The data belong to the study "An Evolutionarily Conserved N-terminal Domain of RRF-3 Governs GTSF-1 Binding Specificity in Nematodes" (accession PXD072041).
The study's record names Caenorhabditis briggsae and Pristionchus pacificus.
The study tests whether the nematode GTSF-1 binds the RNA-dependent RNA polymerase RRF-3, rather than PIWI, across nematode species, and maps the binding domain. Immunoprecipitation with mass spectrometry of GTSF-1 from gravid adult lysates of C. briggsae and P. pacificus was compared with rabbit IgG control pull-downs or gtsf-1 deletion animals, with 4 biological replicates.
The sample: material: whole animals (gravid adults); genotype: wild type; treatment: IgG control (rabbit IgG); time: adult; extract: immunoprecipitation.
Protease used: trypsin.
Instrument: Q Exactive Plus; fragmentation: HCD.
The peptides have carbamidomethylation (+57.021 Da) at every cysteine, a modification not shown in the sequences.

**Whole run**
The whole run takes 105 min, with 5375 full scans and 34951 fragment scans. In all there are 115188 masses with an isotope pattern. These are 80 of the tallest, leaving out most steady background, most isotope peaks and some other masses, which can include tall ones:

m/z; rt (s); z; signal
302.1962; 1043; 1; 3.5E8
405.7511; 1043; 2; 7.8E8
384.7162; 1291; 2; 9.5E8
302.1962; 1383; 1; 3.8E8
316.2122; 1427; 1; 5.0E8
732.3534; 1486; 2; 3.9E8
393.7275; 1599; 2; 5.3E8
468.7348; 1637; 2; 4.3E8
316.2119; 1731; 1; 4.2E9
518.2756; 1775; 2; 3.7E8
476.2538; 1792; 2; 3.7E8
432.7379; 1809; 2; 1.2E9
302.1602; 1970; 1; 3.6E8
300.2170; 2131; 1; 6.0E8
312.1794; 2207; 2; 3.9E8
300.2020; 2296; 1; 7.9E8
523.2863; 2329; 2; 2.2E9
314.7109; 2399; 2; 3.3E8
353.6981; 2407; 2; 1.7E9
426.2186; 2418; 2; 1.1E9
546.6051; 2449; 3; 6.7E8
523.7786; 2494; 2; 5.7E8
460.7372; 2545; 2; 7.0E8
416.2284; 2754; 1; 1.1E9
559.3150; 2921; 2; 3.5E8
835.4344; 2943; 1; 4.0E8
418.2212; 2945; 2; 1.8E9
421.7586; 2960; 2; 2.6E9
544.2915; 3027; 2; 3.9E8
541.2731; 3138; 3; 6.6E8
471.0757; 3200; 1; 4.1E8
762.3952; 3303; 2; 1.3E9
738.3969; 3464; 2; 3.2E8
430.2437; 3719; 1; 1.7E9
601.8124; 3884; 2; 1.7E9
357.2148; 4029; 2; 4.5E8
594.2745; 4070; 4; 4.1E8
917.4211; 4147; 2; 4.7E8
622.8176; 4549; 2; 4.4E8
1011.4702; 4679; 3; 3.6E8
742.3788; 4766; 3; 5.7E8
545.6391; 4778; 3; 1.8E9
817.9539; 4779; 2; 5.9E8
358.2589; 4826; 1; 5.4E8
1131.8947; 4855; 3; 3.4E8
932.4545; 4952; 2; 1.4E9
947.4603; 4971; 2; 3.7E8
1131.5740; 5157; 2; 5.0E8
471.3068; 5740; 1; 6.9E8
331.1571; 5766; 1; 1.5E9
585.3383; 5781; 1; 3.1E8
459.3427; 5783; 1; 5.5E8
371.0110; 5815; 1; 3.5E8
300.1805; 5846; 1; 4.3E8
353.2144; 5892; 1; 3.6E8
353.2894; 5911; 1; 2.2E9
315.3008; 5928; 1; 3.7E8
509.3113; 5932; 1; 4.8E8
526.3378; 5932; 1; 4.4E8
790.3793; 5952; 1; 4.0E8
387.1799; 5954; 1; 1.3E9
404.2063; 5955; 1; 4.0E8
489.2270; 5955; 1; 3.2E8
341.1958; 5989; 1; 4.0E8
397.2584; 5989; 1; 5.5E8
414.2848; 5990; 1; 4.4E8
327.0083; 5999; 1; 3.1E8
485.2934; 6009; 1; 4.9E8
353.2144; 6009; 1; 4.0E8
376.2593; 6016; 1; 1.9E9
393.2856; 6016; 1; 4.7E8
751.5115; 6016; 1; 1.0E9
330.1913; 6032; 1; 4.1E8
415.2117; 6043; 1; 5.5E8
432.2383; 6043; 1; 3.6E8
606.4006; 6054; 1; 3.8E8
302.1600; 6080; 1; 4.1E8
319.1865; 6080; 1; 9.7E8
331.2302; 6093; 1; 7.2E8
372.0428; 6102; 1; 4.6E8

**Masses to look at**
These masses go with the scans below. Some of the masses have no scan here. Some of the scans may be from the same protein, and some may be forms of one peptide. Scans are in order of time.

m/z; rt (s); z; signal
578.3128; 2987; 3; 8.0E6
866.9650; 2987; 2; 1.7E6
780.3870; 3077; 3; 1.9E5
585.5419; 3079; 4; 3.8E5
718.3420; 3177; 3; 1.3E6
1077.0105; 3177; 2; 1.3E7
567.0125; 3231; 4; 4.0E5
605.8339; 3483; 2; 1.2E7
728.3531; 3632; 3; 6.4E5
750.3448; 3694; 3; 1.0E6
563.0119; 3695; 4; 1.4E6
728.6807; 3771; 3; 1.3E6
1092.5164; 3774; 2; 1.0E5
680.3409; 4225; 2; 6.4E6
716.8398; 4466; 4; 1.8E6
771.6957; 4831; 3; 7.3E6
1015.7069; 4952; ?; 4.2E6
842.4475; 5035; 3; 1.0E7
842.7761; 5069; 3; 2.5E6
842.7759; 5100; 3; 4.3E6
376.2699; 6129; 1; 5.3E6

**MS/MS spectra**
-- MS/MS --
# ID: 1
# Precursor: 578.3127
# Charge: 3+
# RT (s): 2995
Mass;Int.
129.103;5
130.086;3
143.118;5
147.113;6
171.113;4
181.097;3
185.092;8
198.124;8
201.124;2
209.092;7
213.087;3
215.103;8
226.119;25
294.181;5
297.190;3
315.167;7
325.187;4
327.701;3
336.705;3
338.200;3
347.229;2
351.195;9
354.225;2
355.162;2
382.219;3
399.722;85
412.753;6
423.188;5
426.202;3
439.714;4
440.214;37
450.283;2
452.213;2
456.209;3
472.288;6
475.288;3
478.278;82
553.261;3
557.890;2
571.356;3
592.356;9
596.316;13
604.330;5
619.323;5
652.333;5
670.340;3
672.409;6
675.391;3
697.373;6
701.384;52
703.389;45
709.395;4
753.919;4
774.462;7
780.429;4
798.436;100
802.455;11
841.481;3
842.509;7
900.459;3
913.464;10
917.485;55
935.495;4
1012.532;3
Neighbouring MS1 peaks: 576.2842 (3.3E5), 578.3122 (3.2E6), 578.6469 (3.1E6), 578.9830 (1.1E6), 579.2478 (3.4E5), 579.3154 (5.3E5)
Shortlist:
1) EPLRPQVDPPEQTVK: 99%
Protein: Basement membrane-specific heparan sulfate proteoglycan core protein (WBGene00099475, A0A8R1YA67, Pristionchus pacificus)
Annotation:
147.113,y1
347.229,y3
475.288,y4
604.330,y5
701.384,y6
351.195,y6++
798.436,y7
399.722,y7++
913.464,y8
1012.532,y9
619.323,y11++
697.373,y12++
753.919,y13++
935.495,b8
129.103,y1-H2O
130.086,y1-NH3
780.429,y7-H2O
209.092,b2-H2O
478.278,b4-H2O
703.389,b6-H2O
917.485,b8-H2O
185.092,int. DP-CO
198.124,int. PQ-CO
201.124,int. TV
213.087,int. DP
215.103,int. VD
226.119,int. PQ
325.187,int. PQV
355.162,int. PEQ
382.219,int. RPQ
440.214,int. PQVD
452.213,int. PPEQ
456.209,int. PEQT
553.261,int. PPEQT
592.356,int. PLRPQ
652.333,int. PPEQTV

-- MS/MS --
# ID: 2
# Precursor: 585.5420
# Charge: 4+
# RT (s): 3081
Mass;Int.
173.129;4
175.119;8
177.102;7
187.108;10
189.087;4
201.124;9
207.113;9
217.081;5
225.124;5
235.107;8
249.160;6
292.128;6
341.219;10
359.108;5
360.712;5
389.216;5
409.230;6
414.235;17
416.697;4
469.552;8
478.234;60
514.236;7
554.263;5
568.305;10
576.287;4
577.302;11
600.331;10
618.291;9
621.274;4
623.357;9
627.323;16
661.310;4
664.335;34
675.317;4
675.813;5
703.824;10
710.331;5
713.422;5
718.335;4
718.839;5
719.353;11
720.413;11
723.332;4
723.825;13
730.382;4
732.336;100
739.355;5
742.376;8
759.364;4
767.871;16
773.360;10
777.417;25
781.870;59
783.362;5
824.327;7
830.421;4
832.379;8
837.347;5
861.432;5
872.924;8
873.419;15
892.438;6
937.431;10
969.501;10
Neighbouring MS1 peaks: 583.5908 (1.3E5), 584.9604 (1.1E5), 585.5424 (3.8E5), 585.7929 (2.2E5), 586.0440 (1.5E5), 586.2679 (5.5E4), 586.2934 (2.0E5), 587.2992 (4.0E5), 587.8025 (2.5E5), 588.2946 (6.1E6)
Shortlist:
1) RDNGALPHGSTENGGVLSVPSM[+15.9949]K: 99%
Protein: Basement membrane-specific heparan sulfate proteoglycan core protein (WBGene00099475, A0A8R1YA67, Pristionchus pacificus)
Annotation:
478.234,y4
577.302,y5
664.335,y6
777.417,y7
389.216,y7++
514.236,b5
627.323,b6
861.432,b8
618.291,b12++
675.317,b13++
703.824,b14++
469.552,b14+++
732.336,b15++
781.870,b16++
414.235,y4-CH4SO
713.422,y7-CH4SO
723.332,b15-H2O++
723.825,b15-NH3++
773.360,b16-NH3++
872.924,b18-H2O++
873.419,b18-NH3++
173.129,int. LS-CO
187.108,int. SV
189.087,int. ST
201.124,int. LS
675.813,b13++ 13C

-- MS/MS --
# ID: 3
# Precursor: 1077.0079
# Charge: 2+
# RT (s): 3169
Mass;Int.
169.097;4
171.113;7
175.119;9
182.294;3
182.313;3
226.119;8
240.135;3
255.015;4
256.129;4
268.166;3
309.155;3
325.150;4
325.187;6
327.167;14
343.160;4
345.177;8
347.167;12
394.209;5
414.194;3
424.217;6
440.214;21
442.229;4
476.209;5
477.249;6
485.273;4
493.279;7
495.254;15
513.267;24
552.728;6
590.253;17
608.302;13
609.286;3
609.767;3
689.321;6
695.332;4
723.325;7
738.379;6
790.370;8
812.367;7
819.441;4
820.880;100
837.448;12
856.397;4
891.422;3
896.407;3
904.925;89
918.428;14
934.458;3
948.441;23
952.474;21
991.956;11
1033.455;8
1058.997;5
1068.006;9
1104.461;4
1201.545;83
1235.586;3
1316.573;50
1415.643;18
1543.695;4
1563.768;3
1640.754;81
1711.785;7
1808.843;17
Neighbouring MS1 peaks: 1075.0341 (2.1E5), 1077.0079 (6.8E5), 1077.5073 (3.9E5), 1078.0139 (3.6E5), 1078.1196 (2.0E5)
Shortlist:
1) VASSPAPQVDPADQTVNEGDR: 99%
Protein: Basement membrane-specific heparan sulfate proteoglycan core protein (WBGene00099475, A0A8R1YA67, Pristionchus pacificus)
Annotation:
175.119,y1
347.167,y3
476.209,y4
590.253,y5
689.321,y6
790.370,y7
918.428,y8
1033.455,y9
1201.545,y11
1316.573,y12
1415.643,y13
1543.695,y14
1640.754,y15
820.880,y15++
1711.785,y16
856.397,y16++
1808.843,y17
904.925,y17++
948.441,y18++
991.956,y19++
171.113,b2
345.177,b4
442.229,b5
513.267,b6
738.379,b8
837.448,b9
952.474,b10
1235.586,b13
1563.768,b16
812.367,y15-NH3++
896.407,y17-NH3++
240.135,b3-H2O
327.167,b4-H2O
424.217,b5-H2O
495.254,b6-H2O
819.441,b9-H2O
934.458,b10-H2O
485.273,a6
1068.006,p-H2O++
169.097,int. PA
226.119,int. PQ
256.129,int. SPA
325.187,int. PQV
343.160,int. QVD
394.209,int. PAPQ
440.214,int. PQVD
493.279,int. PAPQV
608.302,int. PAPQVD

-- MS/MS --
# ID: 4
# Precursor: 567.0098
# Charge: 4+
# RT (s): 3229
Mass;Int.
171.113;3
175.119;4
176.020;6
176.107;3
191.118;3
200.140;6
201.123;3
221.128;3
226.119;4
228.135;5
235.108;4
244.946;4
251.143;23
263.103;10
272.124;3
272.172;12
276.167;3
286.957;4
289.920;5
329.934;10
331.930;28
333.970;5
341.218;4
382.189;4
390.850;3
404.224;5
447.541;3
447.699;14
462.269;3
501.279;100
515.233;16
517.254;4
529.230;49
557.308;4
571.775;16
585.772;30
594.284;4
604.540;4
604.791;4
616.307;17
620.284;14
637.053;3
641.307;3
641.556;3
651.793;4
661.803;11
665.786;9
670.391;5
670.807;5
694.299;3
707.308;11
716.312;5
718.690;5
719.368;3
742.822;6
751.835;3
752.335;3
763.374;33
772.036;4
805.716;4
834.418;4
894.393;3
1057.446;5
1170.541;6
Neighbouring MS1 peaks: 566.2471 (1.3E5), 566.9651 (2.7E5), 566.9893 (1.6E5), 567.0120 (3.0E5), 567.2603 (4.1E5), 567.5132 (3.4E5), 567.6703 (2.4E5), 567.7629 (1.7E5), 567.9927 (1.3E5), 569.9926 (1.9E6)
Shortlist:
1) VASHHQSM[+15.9949]YLCTAFDPQTR: 99%
Protein: Basement membrane-specific heparan sulfate proteoglycan core protein (WBGene00099475, A0A8R1YA67, Pristionchus pacificus)
Annotation:
175.119,y1
276.167,y2
404.224,y3
501.279,y4
251.143,y4++
616.307,y5
763.374,y6
382.189,y6++
834.418,y7
604.791,y10++
171.113,b2
894.393,b8
447.699,b8++
1057.446,b9
529.230,b9++
1170.541,b10
585.772,b10++
390.850,b10+++
665.786,b11++
716.312,b12++
751.835,b13++
707.308,b12-H2O++
742.822,b13-H2O++
226.119,int. PQ
235.108,int. FD-CO
263.103,int. FD
752.335,b13++ 13C

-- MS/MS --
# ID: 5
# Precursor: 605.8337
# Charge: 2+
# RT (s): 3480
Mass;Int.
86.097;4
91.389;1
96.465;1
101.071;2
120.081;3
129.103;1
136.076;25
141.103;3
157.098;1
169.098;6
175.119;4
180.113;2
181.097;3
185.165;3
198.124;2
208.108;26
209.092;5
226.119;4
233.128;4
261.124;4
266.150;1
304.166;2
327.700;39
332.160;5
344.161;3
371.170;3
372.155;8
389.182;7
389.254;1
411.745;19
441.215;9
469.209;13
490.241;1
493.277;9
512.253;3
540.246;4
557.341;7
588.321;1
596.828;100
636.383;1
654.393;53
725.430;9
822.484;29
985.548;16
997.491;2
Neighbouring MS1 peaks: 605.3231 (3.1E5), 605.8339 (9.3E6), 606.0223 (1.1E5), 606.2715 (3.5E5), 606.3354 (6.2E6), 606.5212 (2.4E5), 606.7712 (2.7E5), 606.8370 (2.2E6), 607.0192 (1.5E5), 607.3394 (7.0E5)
Shortlist:
1) QPYPAPPATLR: 99%
Protein: Basement membrane-specific heparan sulfate proteoglycan core protein (WBGene00099475, A0A8R1YA67, Pristionchus pacificus)
Annotation:
175.119,y1
389.254,y3
557.341,y5
654.393,y6
327.700,y6++
725.430,y7
822.484,y8
411.745,y8++
985.548,y9
493.277,y9++
226.119,b2
389.182,b3
636.383,y6-H2O
208.108,b2-H2O
209.092,b2-NH3
371.170,b3-H2O
372.155,b3-NH3
469.209,b4-NH3
540.246,b5-NH3
101.071,a1
198.124,a2
596.828,p-H2O++
141.103,int. PA-CO
169.098,int. PA
233.128,int. PY-CO
261.124,int. PY
266.150,int. PAP
332.160,int. YPA
86.097,Imm-L/I
136.076,Imm-Y

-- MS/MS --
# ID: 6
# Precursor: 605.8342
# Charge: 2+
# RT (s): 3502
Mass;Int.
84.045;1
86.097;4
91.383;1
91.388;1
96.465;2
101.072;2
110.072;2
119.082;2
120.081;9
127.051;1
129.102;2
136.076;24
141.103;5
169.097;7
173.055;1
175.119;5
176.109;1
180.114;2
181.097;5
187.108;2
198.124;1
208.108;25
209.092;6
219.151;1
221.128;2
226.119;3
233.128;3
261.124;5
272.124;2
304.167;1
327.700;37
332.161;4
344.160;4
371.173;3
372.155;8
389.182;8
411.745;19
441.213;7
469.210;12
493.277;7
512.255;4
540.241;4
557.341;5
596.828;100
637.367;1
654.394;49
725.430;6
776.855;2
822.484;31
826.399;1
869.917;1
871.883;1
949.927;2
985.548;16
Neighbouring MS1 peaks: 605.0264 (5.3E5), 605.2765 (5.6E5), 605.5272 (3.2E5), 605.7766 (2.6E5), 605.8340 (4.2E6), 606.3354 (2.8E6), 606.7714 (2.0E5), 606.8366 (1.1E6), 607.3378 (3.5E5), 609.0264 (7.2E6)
The same precursor as scan 5 and at about the same time. Shared peaks include scan 5's y5, y6, y6++, y7, y8, y8++, y9 and y9++.
Shortlist:
1) QPYPAPPATLR: 99%
Protein: Basement membrane-specific heparan sulfate proteoglycan core protein (WBGene00099475, A0A8R1YA67, Pristionchus pacificus)
Annotation:
175.119,y1
557.341,y5
654.394,y6
327.700,y6++
725.430,y7
822.484,y8
411.745,y8++
985.548,y9
493.277,y9++
226.119,b2
389.182,b3
637.367,y6-NH3
208.108,b2-H2O
209.092,b2-NH3
371.173,b3-H2O
372.155,b3-NH3
469.210,b4-NH3
540.241,b5-NH3
101.072,a1
198.124,a2
596.828,p-H2O++
141.103,int. PA-CO
169.097,int. PA
233.128,int. PY-CO
261.124,int. PY
332.161,int. YPA
84.045,Imm-Q-NH3
86.097,Imm-L/I
136.076,Imm-Y

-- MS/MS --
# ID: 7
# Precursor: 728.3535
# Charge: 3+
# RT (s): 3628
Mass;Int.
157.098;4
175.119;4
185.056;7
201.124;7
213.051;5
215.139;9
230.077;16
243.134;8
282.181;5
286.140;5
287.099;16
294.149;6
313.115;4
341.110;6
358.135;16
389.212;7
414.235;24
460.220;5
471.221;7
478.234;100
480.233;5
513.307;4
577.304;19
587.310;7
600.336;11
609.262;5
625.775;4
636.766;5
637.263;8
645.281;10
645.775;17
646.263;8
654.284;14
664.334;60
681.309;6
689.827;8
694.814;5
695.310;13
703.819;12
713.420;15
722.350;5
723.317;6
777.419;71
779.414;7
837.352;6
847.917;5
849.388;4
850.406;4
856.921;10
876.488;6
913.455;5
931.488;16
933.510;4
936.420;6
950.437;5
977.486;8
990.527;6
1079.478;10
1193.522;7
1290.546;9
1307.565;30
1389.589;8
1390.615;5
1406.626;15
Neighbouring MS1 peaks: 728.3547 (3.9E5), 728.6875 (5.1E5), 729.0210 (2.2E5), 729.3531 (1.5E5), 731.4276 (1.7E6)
Compared with scan 2, the neutral mass is about 156.10 Da lighter. The peaks in common include that scan's y4, y5, y6, y7 and y7++. Moved by the same mass, divided by the ion's charge: that scan's b5 to 358.135 (b4 here), b6 to 471.221 (b5 here), b14++ to 625.775 (b13++ here), b15++ to 654.284 (b14++ here), b16++ to 703.819 (b15++ here).
Shortlist:
1) DNGALPHGSTENGGVLSVPSM[+15.9949]K: 99%
Protein: Basement membrane-specific heparan sulfate proteoglycan core protein (WBGene00099475, A0A8R1YA67, Pristionchus pacificus)
Annotation:
294.149,y2
478.234,y4
577.304,y5
664.334,y6
777.419,y7
389.212,y7++
876.488,y8
933.510,y9
990.527,y10
856.921,y17++
913.455,y18++
977.486,y20++
230.077,b2
287.099,b3
358.135,b4
471.221,b5
849.388,b9
950.437,b10
1079.478,b11
1193.522,b12
625.775,b13++
1307.565,b14
654.284,b14++
1406.626,b15
703.819,b15++
414.235,y4-CH4SO
460.220,y4-H2O
513.307,y5-CH4SO
600.336,y6-CH4SO
713.420,y7-CH4SO
847.917,y17-H2O++
213.051,b2-NH3
341.110,b4-NH3
1290.546,b14-NH3
645.281,b14-H2O++
645.775,b14-NH3++
694.814,b15-H2O++
695.310,b15-NH3++
722.350,p-H2O+++
157.098,int. GV
201.124,int. LS
282.181,int. ALP
609.262,int. PHGSTE

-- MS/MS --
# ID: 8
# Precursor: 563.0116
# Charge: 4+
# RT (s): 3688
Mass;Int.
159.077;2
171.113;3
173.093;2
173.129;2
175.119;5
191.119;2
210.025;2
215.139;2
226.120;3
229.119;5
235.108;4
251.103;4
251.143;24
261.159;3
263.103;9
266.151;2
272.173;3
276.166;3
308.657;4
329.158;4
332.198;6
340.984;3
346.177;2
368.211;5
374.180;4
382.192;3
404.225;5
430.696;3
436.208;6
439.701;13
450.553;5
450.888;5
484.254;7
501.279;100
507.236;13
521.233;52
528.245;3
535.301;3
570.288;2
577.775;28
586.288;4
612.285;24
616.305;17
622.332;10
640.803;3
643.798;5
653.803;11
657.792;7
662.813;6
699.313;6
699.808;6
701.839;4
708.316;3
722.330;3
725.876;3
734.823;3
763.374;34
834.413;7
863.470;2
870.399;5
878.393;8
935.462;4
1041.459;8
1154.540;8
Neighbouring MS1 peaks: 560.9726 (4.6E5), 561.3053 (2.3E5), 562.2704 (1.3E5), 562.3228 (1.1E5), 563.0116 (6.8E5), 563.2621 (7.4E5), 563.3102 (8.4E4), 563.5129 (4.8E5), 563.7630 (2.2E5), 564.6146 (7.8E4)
Against scan 4, this peptide measures about 15.99 Da lighter. The peaks in common include scan 4's y2, y3, y4, y4++, y5, y6, y6++ and y7. Shifted by that mass, divided by the ion's charge: that scan's b8 to 878.393, b8++ to 439.701, b9 to 1041.459, b9++ to 521.233, b10 to 1154.540.
Shortlist:
1) VASHHQSMYLCTAFDPQTR: 99%
Protein: Basement membrane-specific heparan sulfate proteoglycan core protein (WBGene00099475, A0A8R1YA67, Pristionchus pacificus)
Annotation:
175.119,y1
276.166,y2
404.225,y3
501.279,y4
251.143,y4++
616.305,y5
308.657,y5++
763.374,y6
382.192,y6++
834.413,y7
935.462,y8
171.113,b2
374.180,b7++
878.393,b8
439.701,b8++
1041.459,b9
521.233,b9++
1154.540,b10
577.775,b10++
657.792,b11++
708.316,b12++
484.254,y4-NH3
430.696,b8-H2O++
699.313,b12-H2O++
699.808,b12-NH3++
734.823,b13-H2O++
159.077,int. AS
173.093,int. TA
226.120,int. PQ
235.108,int. FD-CO
263.103,int. FD

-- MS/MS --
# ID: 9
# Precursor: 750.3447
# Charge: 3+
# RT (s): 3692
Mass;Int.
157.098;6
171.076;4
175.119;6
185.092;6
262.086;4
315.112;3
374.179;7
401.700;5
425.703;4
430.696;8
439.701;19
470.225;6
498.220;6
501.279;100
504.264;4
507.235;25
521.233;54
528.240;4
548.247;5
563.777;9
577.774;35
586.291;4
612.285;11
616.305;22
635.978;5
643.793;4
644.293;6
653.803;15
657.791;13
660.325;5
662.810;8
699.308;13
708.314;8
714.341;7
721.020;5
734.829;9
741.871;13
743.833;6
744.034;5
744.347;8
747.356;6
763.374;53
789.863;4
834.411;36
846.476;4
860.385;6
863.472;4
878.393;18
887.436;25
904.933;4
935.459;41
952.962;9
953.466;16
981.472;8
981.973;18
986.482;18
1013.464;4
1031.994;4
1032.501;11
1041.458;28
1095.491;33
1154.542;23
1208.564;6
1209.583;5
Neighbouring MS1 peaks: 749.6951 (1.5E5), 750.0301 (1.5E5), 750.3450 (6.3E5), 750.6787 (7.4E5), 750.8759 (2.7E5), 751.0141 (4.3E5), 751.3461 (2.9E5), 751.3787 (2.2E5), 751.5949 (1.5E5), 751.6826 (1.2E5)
The same neutral mass as scan 8, at another charge and at about the same time. Shared peaks include scan 8's b11++, b12++, y1, y4, y5, y6, y7 and y8.
Shortlist:
1) VASHHQSMYLCTAFDPQTR: 99%
Protein: Basement membrane-specific heparan sulfate proteoglycan core protein (WBGene00099475, A0A8R1YA67, Pristionchus pacificus)
Annotation:
175.119,y1
501.279,y4
616.305,y5
763.374,y6
834.411,y7
935.459,y8
1095.491,y9
548.247,y9++
1208.564,y10
660.325,b6
747.356,b7
374.179,b7++
878.393,b8
439.701,b8++
1041.458,b9
521.233,b9++
1154.542,b10
577.774,b10++
657.791,b11++
708.314,b12++
743.833,b13++
860.385,b8-H2O
430.696,b8-H2O++
699.308,b12-H2O++
734.829,b13-H2O++
1013.464,a9
744.347,p-H2O+++
262.086,int. CT

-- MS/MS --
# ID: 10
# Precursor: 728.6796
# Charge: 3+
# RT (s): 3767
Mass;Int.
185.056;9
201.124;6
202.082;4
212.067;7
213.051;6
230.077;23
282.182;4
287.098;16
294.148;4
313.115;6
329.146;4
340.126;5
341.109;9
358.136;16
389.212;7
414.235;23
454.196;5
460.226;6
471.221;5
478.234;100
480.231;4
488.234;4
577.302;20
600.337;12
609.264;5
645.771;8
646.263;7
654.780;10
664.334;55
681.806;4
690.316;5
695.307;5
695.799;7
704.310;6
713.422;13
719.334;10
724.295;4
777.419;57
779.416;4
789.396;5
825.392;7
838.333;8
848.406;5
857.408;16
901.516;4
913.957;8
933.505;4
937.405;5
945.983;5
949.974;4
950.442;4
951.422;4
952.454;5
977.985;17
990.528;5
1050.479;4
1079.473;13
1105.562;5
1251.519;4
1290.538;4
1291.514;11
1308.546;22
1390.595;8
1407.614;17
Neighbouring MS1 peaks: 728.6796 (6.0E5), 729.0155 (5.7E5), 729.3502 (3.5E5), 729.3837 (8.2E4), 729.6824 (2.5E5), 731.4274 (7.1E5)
Against scan 7, this peptide measures about 0.98 Da heavier. The peaks in common include scan 7's y2, y4, y5, y6, y7, y7++, y9 and y10. Moved by the same mass, divided by the ion's charge: scan 7's b14 to 1308.546, b14++ to 654.780, b15 to 1407.614, b15++ to 704.310, y17++ to 857.408.
Shortlist:
1) DNGALPHGSTEN[+0.9840]GGVLSVPSM[+15.9949]K: 95%
Protein: Basement membrane-specific heparan sulfate proteoglycan core protein (WBGene00099475, A0A8R1YA67, Pristionchus pacificus)
Annotation:
294.148,y2
478.234,y4
577.302,y5
664.334,y6
777.419,y7
389.212,y7++
933.505,y9
990.528,y10
1105.562,y11
857.408,y17++
913.957,y18++
977.985,y20++
230.077,b2
287.098,b3
358.136,b4
471.221,b5
1079.473,b11
1251.519,b13
1308.546,b14
654.780,b14++
1407.614,b15
704.310,b15++
414.235,y4-CH4SO
460.226,y4-H2O
600.337,y6-CH4SO
713.422,y7-CH4SO
848.406,y17-H2O++
945.983,y20-CH4SO++
212.067,b2-H2O
213.051,b2-NH3
340.126,b4-H2O
341.109,b4-NH3
454.196,b5-NH3
1290.538,b14-H2O
1291.514,b14-NH3
645.771,b14-H2O++
646.263,b14-NH3++
1390.595,b15-NH3
695.307,b15-H2O++
695.799,b15-NH3++
202.082,a2
201.124,int. LS
282.182,int. ALP
329.146,int. N[+0.9840]GGV
609.264,int. PHGSTE

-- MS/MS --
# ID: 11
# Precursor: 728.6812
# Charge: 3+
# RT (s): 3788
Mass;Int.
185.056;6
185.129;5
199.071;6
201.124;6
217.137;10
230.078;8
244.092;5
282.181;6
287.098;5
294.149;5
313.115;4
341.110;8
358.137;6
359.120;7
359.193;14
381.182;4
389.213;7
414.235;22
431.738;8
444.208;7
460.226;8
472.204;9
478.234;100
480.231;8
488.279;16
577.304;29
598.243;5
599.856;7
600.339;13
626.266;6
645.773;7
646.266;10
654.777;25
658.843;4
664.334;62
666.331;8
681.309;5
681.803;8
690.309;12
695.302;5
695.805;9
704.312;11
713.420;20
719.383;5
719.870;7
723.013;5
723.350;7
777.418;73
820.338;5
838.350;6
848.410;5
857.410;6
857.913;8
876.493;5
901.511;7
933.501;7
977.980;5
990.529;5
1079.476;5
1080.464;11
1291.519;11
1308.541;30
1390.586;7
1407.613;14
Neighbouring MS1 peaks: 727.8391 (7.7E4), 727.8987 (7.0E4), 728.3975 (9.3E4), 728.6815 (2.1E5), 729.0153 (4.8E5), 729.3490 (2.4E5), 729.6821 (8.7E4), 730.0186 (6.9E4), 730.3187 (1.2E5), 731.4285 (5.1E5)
Same precursor as scan 10 and at about the same time. Shared peaks include that scan's y5, y6, y7, y7++, y9, y10, y17++ and y20++.
Shortlist:
1) DNGALPHGSTEN[+0.9840]GGVLSVPSM[+15.9949]K: 80%
Protein: Basement membrane-specific heparan sulfate proteoglycan core protein (WBGene00099475, A0A8R1YA67, Pristionchus pacificus), if the peptide is right
Annotation:
294.149,y2
381.182,y3
478.234,y4
577.304,y5
664.334,y6
777.418,y7
389.213,y7++
876.493,y8
933.501,y9
990.529,y10
857.410,y17++
977.980,y20++
230.078,b2
287.098,b3
358.137,b4
1079.476,b11
626.266,b13++
1308.541,b14
654.777,b14++
1407.613,b15
704.312,b15++
414.235,y4-CH4SO
460.226,y4-H2O
600.339,y6-CH4SO
713.420,y7-CH4SO
848.410,y17-H2O++
341.110,b4-NH3
1291.519,b14-NH3
645.773,b14-H2O++
646.266,b14-NH3++
1390.586,b15-NH3
695.302,b15-H2O++
695.805,b15-NH3++
185.129,int. AL
201.124,int. LS
282.181,int. ALP
359.120,int. EN[+0.9840]GG
857.913,y17++ 13C

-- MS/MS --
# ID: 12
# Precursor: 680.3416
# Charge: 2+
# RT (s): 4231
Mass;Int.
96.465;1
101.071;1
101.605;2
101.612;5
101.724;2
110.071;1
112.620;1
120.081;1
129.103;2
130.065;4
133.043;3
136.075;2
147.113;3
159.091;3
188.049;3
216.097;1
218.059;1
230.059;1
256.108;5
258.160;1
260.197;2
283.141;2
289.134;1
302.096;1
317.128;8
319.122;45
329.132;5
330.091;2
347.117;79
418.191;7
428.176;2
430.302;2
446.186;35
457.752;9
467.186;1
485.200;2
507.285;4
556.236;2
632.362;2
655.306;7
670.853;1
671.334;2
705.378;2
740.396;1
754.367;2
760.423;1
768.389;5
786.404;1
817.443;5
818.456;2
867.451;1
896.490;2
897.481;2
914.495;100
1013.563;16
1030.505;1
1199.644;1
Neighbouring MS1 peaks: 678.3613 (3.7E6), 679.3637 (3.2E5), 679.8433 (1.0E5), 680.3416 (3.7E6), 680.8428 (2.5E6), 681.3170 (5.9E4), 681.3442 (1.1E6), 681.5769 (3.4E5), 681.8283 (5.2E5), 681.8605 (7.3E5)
Shortlist:
1) CWVPGQSDAVLK: 99%
Protein: Basement membrane-specific heparan sulfate proteoglycan core protein (WBGene00099475, A0A8R1YA67, Pristionchus pacificus)
Annotation:
147.113,y1
260.197,y2
430.302,y4
632.362,y6
760.423,y7
817.443,y8
914.495,y9
457.752,y9++
1013.563,y10
507.285,y10++
1199.644,y11
347.117,b2
446.186,b3
129.103,y1-H2O
896.490,y9-H2O
428.176,b3-H2O
133.043,a1
319.122,a2
418.191,a3
671.334,p-H2O++
216.097,int. QS
283.141,int. PGQ
485.200,int. PGQSD
556.236,int. PGQSDA
101.071,Imm-Q
159.091,Imm-W

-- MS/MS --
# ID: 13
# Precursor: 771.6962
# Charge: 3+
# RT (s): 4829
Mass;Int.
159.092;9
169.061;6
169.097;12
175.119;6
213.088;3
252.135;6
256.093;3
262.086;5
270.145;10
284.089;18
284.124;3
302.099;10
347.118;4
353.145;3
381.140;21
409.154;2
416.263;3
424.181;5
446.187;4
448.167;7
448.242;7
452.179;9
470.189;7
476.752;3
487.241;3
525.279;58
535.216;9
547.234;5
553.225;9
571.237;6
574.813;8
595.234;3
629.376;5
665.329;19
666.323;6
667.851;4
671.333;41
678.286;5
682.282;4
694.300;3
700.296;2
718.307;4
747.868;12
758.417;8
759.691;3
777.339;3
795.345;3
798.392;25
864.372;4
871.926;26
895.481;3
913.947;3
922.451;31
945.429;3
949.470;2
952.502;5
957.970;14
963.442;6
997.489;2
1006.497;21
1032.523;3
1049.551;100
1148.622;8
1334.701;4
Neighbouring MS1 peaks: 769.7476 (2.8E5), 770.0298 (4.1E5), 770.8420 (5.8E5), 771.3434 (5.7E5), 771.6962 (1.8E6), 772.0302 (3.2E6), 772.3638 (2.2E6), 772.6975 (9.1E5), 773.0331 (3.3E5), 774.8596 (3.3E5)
Shortlist:
1) EGDPATFTCWVPGHENVQIR: 99%
Protein: Basement membrane-specific heparan sulfate proteoglycan core protein (WBGene00099475, A0A8R1YA67, Pristionchus pacificus)
Annotation:
175.119,y1
416.263,y3
629.376,y5
758.417,y6
895.481,y7
448.242,y7++
952.502,y8
476.752,y8++
1049.551,y9
525.279,y9++
1148.622,y10
574.813,y10++
1334.701,y11
667.851,y11++
747.868,y12++
798.392,y13++
871.926,y14++
922.451,y15++
957.970,y16++
1006.497,y17++
671.333,y17+++
302.099,b3
470.189,b5
571.237,b6
718.307,b7
1032.523,y9-NH3
913.947,y15-NH3++
997.489,y17-H2O++
169.061,b2-H2O
284.089,b3-H2O
381.140,b4-H2O
452.179,b5-H2O
553.225,b6-H2O
700.296,b7-H2O
169.097,int. PA
213.088,int. DP
252.135,int. PAT-H2O
262.086,int. TC
270.145,int. PAT
284.124,int. DPA
347.118,int. CW
409.154,int. FTC
446.187,int. CWV
448.167,int. TCW
547.234,int. TCWV
595.234,int. FTCW
159.092,Imm-W

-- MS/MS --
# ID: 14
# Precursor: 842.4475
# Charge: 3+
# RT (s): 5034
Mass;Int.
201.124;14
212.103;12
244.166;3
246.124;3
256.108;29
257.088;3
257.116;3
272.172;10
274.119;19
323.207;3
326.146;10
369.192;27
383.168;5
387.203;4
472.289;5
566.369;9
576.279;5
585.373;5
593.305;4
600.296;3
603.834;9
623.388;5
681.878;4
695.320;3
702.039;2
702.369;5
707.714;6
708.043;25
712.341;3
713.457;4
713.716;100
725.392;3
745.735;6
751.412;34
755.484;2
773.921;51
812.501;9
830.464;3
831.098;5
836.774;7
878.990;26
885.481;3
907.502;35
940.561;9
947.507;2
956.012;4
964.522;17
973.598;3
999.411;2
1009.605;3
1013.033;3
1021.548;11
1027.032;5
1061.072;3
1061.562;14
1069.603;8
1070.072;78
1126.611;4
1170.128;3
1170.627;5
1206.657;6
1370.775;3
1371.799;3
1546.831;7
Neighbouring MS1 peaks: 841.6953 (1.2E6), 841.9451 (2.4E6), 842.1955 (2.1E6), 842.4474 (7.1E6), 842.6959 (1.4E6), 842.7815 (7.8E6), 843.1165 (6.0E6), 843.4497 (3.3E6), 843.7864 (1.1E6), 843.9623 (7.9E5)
Shortlist:
1) WSLPNNGPLPSGVHEQGGILSIPR: 99%
Protein: Basement membrane-specific heparan sulfate proteoglycan core protein (WBGene00099475, A0A8R1YA67, Pristionchus pacificus)
Annotation:
272.172,y2
472.289,y4
585.373,y5
755.484,y7
812.501,y8
940.561,y9
1069.603,y10
1206.657,y11
603.834,y11++
681.878,y13++
725.392,y14++
1546.831,y15
773.921,y15++
830.464,y16++
878.990,y17++
907.502,y18++
964.522,y19++
1021.548,y20++
1070.072,y21++
713.716,y21+++
1126.611,y22++
751.412,y22+++
1170.128,y23++
274.119,b2
387.203,b3
712.341,b6
956.012,y19-NH3++
1013.033,y20-NH3++
1061.072,y21-H2O++
1061.562,y21-NH3++
256.108,b2-H2O
369.192,b3-H2O
695.320,b6-NH3
246.124,a2
836.774,p-NH3+++
201.124,int. SL
212.103,int. PN
326.146,int. PNN
383.168,int. PNNG
593.305,int. PNNGPL
1170.627,y23++ 13C

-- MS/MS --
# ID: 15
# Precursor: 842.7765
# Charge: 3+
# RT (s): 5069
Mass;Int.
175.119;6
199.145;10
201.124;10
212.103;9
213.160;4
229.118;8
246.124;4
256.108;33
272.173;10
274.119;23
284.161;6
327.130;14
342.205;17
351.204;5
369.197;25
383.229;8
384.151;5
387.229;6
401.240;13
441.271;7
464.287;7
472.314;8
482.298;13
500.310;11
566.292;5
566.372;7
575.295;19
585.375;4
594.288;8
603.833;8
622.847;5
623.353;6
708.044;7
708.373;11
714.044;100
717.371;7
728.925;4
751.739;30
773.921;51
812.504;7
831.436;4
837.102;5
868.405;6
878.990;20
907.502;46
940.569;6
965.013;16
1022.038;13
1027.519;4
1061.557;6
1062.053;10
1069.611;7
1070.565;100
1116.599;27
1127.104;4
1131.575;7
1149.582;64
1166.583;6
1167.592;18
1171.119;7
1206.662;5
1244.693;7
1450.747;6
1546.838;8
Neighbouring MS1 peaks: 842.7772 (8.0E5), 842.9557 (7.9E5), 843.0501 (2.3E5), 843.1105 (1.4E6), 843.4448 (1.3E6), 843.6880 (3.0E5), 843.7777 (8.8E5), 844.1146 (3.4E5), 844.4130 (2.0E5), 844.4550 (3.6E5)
Against scan 14, this peptide measures about 0.99 Da heavier. The peaks in common include scan 14's y9, y10, y11, y11++, y15, y15++, y17++ and y18++. Shifted by that mass, divided by the ion's charge: that scan's y19++ to 965.013, y20++ to 1022.038, y21++ to 1070.565, y21+++ to 714.044, y22++ to 1127.104.
Shortlist:
1) WSLPNN[+0.9840]GPLPSGVHEQGGILSIPR: 98%
Protein: Basement membrane-specific heparan sulfate proteoglycan core protein (WBGene00099475, A0A8R1YA67, Pristionchus pacificus)
Annotation:
175.119,y1
272.173,y2
585.375,y5
812.504,y8
940.569,y9
1069.611,y10
1206.662,y11
603.833,y11++
1546.838,y15
773.921,y15++
878.990,y17++
907.502,y18++
965.013,y19++
1022.038,y20++
1070.565,y21++
714.044,y21+++
1127.104,y22++
751.739,y22+++
274.119,b2
1061.557,y21-H2O++
1062.053,y21-NH3++
256.108,b2-H2O
369.197,b3-H2O
1167.592,b23-H2O++
246.124,a2
837.102,p-NH3+++
201.124,int. SL
212.103,int. PN
327.130,int. PNN[+0.9840]
384.151,int. PNN[+0.9840]G
594.288,int. PNN[+0.9840]GPL

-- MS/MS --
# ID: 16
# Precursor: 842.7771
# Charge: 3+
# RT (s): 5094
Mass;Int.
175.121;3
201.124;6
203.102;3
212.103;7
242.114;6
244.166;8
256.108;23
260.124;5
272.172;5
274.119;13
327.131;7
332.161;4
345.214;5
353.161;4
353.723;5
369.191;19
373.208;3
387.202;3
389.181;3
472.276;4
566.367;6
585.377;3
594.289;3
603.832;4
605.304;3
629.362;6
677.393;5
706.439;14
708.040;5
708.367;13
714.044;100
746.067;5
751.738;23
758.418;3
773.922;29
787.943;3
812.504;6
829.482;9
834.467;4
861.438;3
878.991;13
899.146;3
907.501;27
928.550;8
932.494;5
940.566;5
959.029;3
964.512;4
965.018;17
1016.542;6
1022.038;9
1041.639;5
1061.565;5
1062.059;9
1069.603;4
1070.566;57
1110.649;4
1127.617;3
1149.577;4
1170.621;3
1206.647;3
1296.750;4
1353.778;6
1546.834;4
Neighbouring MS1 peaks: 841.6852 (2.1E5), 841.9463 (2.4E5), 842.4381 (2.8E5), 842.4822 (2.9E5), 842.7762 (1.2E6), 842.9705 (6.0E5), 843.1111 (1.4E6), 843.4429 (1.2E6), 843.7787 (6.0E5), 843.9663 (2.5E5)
The same precursor as scan 15 and at about the same time. Shared peaks include that scan's y15++, y17++, y18++, y19++, y20++, y21++, y21+++ and y22+++.
Shortlist:
1) WSLPNN[+0.9840]GPLPSGVHEQGGILSIPR: 90%
2) WSLPN[+0.9840]NGPLPSGVHEQGGILSIPR: 5%
Too few site-determining ions to place the modification firmly.
Protein: Basement membrane-specific heparan sulfate proteoglycan core protein (WBGene00099475, A0A8R1YA67, Pristionchus pacificus)
Annotation (top candidate):
175.121,y1
272.172,y2
585.377,y5
812.504,y8
940.566,y9
1069.603,y10
1206.647,y11
603.832,y11++
1546.834,y15
773.922,y15++
878.991,y17++
907.501,y18++
965.018,y19++
1022.038,y20++
1070.566,y21++
714.044,y21+++
751.738,y22+++
1170.621,y23++
274.119,b2
387.202,b3
1061.565,y21-H2O++
1062.059,y21-NH3++
256.108,b2-H2O
369.191,b3-H2O
201.124,int. SL
212.103,int. PN
242.114,int. PSG
327.131,int. PNN[+0.9840]
594.289,int. PNN[+0.9840]GPL

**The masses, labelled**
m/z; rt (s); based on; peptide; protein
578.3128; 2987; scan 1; EPLRPQVDPPEQTVK; Basement membrane-specific heparan sulfate proteoglycan core protein (A0A8R1YA67)
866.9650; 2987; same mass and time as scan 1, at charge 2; EPLRPQVDPPEQTVK; Basement membrane-specific heparan sulfate proteoglycan core protein (A0A8R1YA67)
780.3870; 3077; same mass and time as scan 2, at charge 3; RDNGALPHGSTENGGVLSVPSM[+15.9949]K; Basement membrane-specific heparan sulfate proteoglycan core protein (A0A8R1YA67)
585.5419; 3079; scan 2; RDNGALPHGSTENGGVLSVPSM[+15.9949]K; Basement membrane-specific heparan sulfate proteoglycan core protein (A0A8R1YA67)
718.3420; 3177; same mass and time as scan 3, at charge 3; VASSPAPQVDPADQTVNEGDR; Basement membrane-specific heparan sulfate proteoglycan core protein (A0A8R1YA67)
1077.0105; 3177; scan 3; VASSPAPQVDPADQTVNEGDR; Basement membrane-specific heparan sulfate proteoglycan core protein (A0A8R1YA67)
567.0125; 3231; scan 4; VASHHQSM[+15.9949]YLCTAFDPQTR; Basement membrane-specific heparan sulfate proteoglycan core protein (A0A8R1YA67)
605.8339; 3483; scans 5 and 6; QPYPAPPATLR; Basement membrane-specific heparan sulfate proteoglycan core protein (A0A8R1YA67)
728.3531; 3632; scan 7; DNGALPHGSTENGGVLSVPSM[+15.9949]K; Basement membrane-specific heparan sulfate proteoglycan core protein (A0A8R1YA67)
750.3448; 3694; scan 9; VASHHQSMYLCTAFDPQTR; Basement membrane-specific heparan sulfate proteoglycan core protein (A0A8R1YA67)
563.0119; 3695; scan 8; VASHHQSMYLCTAFDPQTR; Basement membrane-specific heparan sulfate proteoglycan core protein (A0A8R1YA67)
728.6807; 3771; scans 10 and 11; DNGALPHGSTEN[+0.9840]GGVLSVPSM[+15.9949]K; Basement membrane-specific heparan sulfate proteoglycan core protein (A0A8R1YA67)
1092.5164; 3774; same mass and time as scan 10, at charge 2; DNGALPHGSTEN[+0.9840]GGVLSVPSM[+15.9949]K; Basement membrane-specific heparan sulfate proteoglycan core protein (A0A8R1YA67)
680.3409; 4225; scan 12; CWVPGQSDAVLK; Basement membrane-specific heparan sulfate proteoglycan core protein (A0A8R1YA67)
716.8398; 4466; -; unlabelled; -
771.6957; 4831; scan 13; EGDPATFTCWVPGHENVQIR; Basement membrane-specific heparan sulfate proteoglycan core protein (A0A8R1YA67)
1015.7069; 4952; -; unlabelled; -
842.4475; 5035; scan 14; WSLPNNGPLPSGVHEQGGILSIPR; Basement membrane-specific heparan sulfate proteoglycan core protein (A0A8R1YA67)
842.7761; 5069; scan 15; WSLPNN[+0.9840]GPLPSGVHEQGGILSIPR; Basement membrane-specific heparan sulfate proteoglycan core protein (A0A8R1YA67)
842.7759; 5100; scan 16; WSLPNN[+0.9840]GPLPSGVHEQGGILSIPR (site uncertain); Basement membrane-specific heparan sulfate proteoglycan core protein (A0A8R1YA67)
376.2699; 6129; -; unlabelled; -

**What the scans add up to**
- Scans 1, 2, 3, 4, 5, 6, 7, 8, 9, 10, 12, 13, 14, 15 and 16: 9 peptides of Basement membrane-specific heparan sulfate proteoglycan core protein (WBGene00099475, A0A8R1YA67, Pristionchus pacificus). These scans cover residues 2253-2362, 2367-2378 and 2382-2404 of its 4748 residues. Scan 11 may belong here too.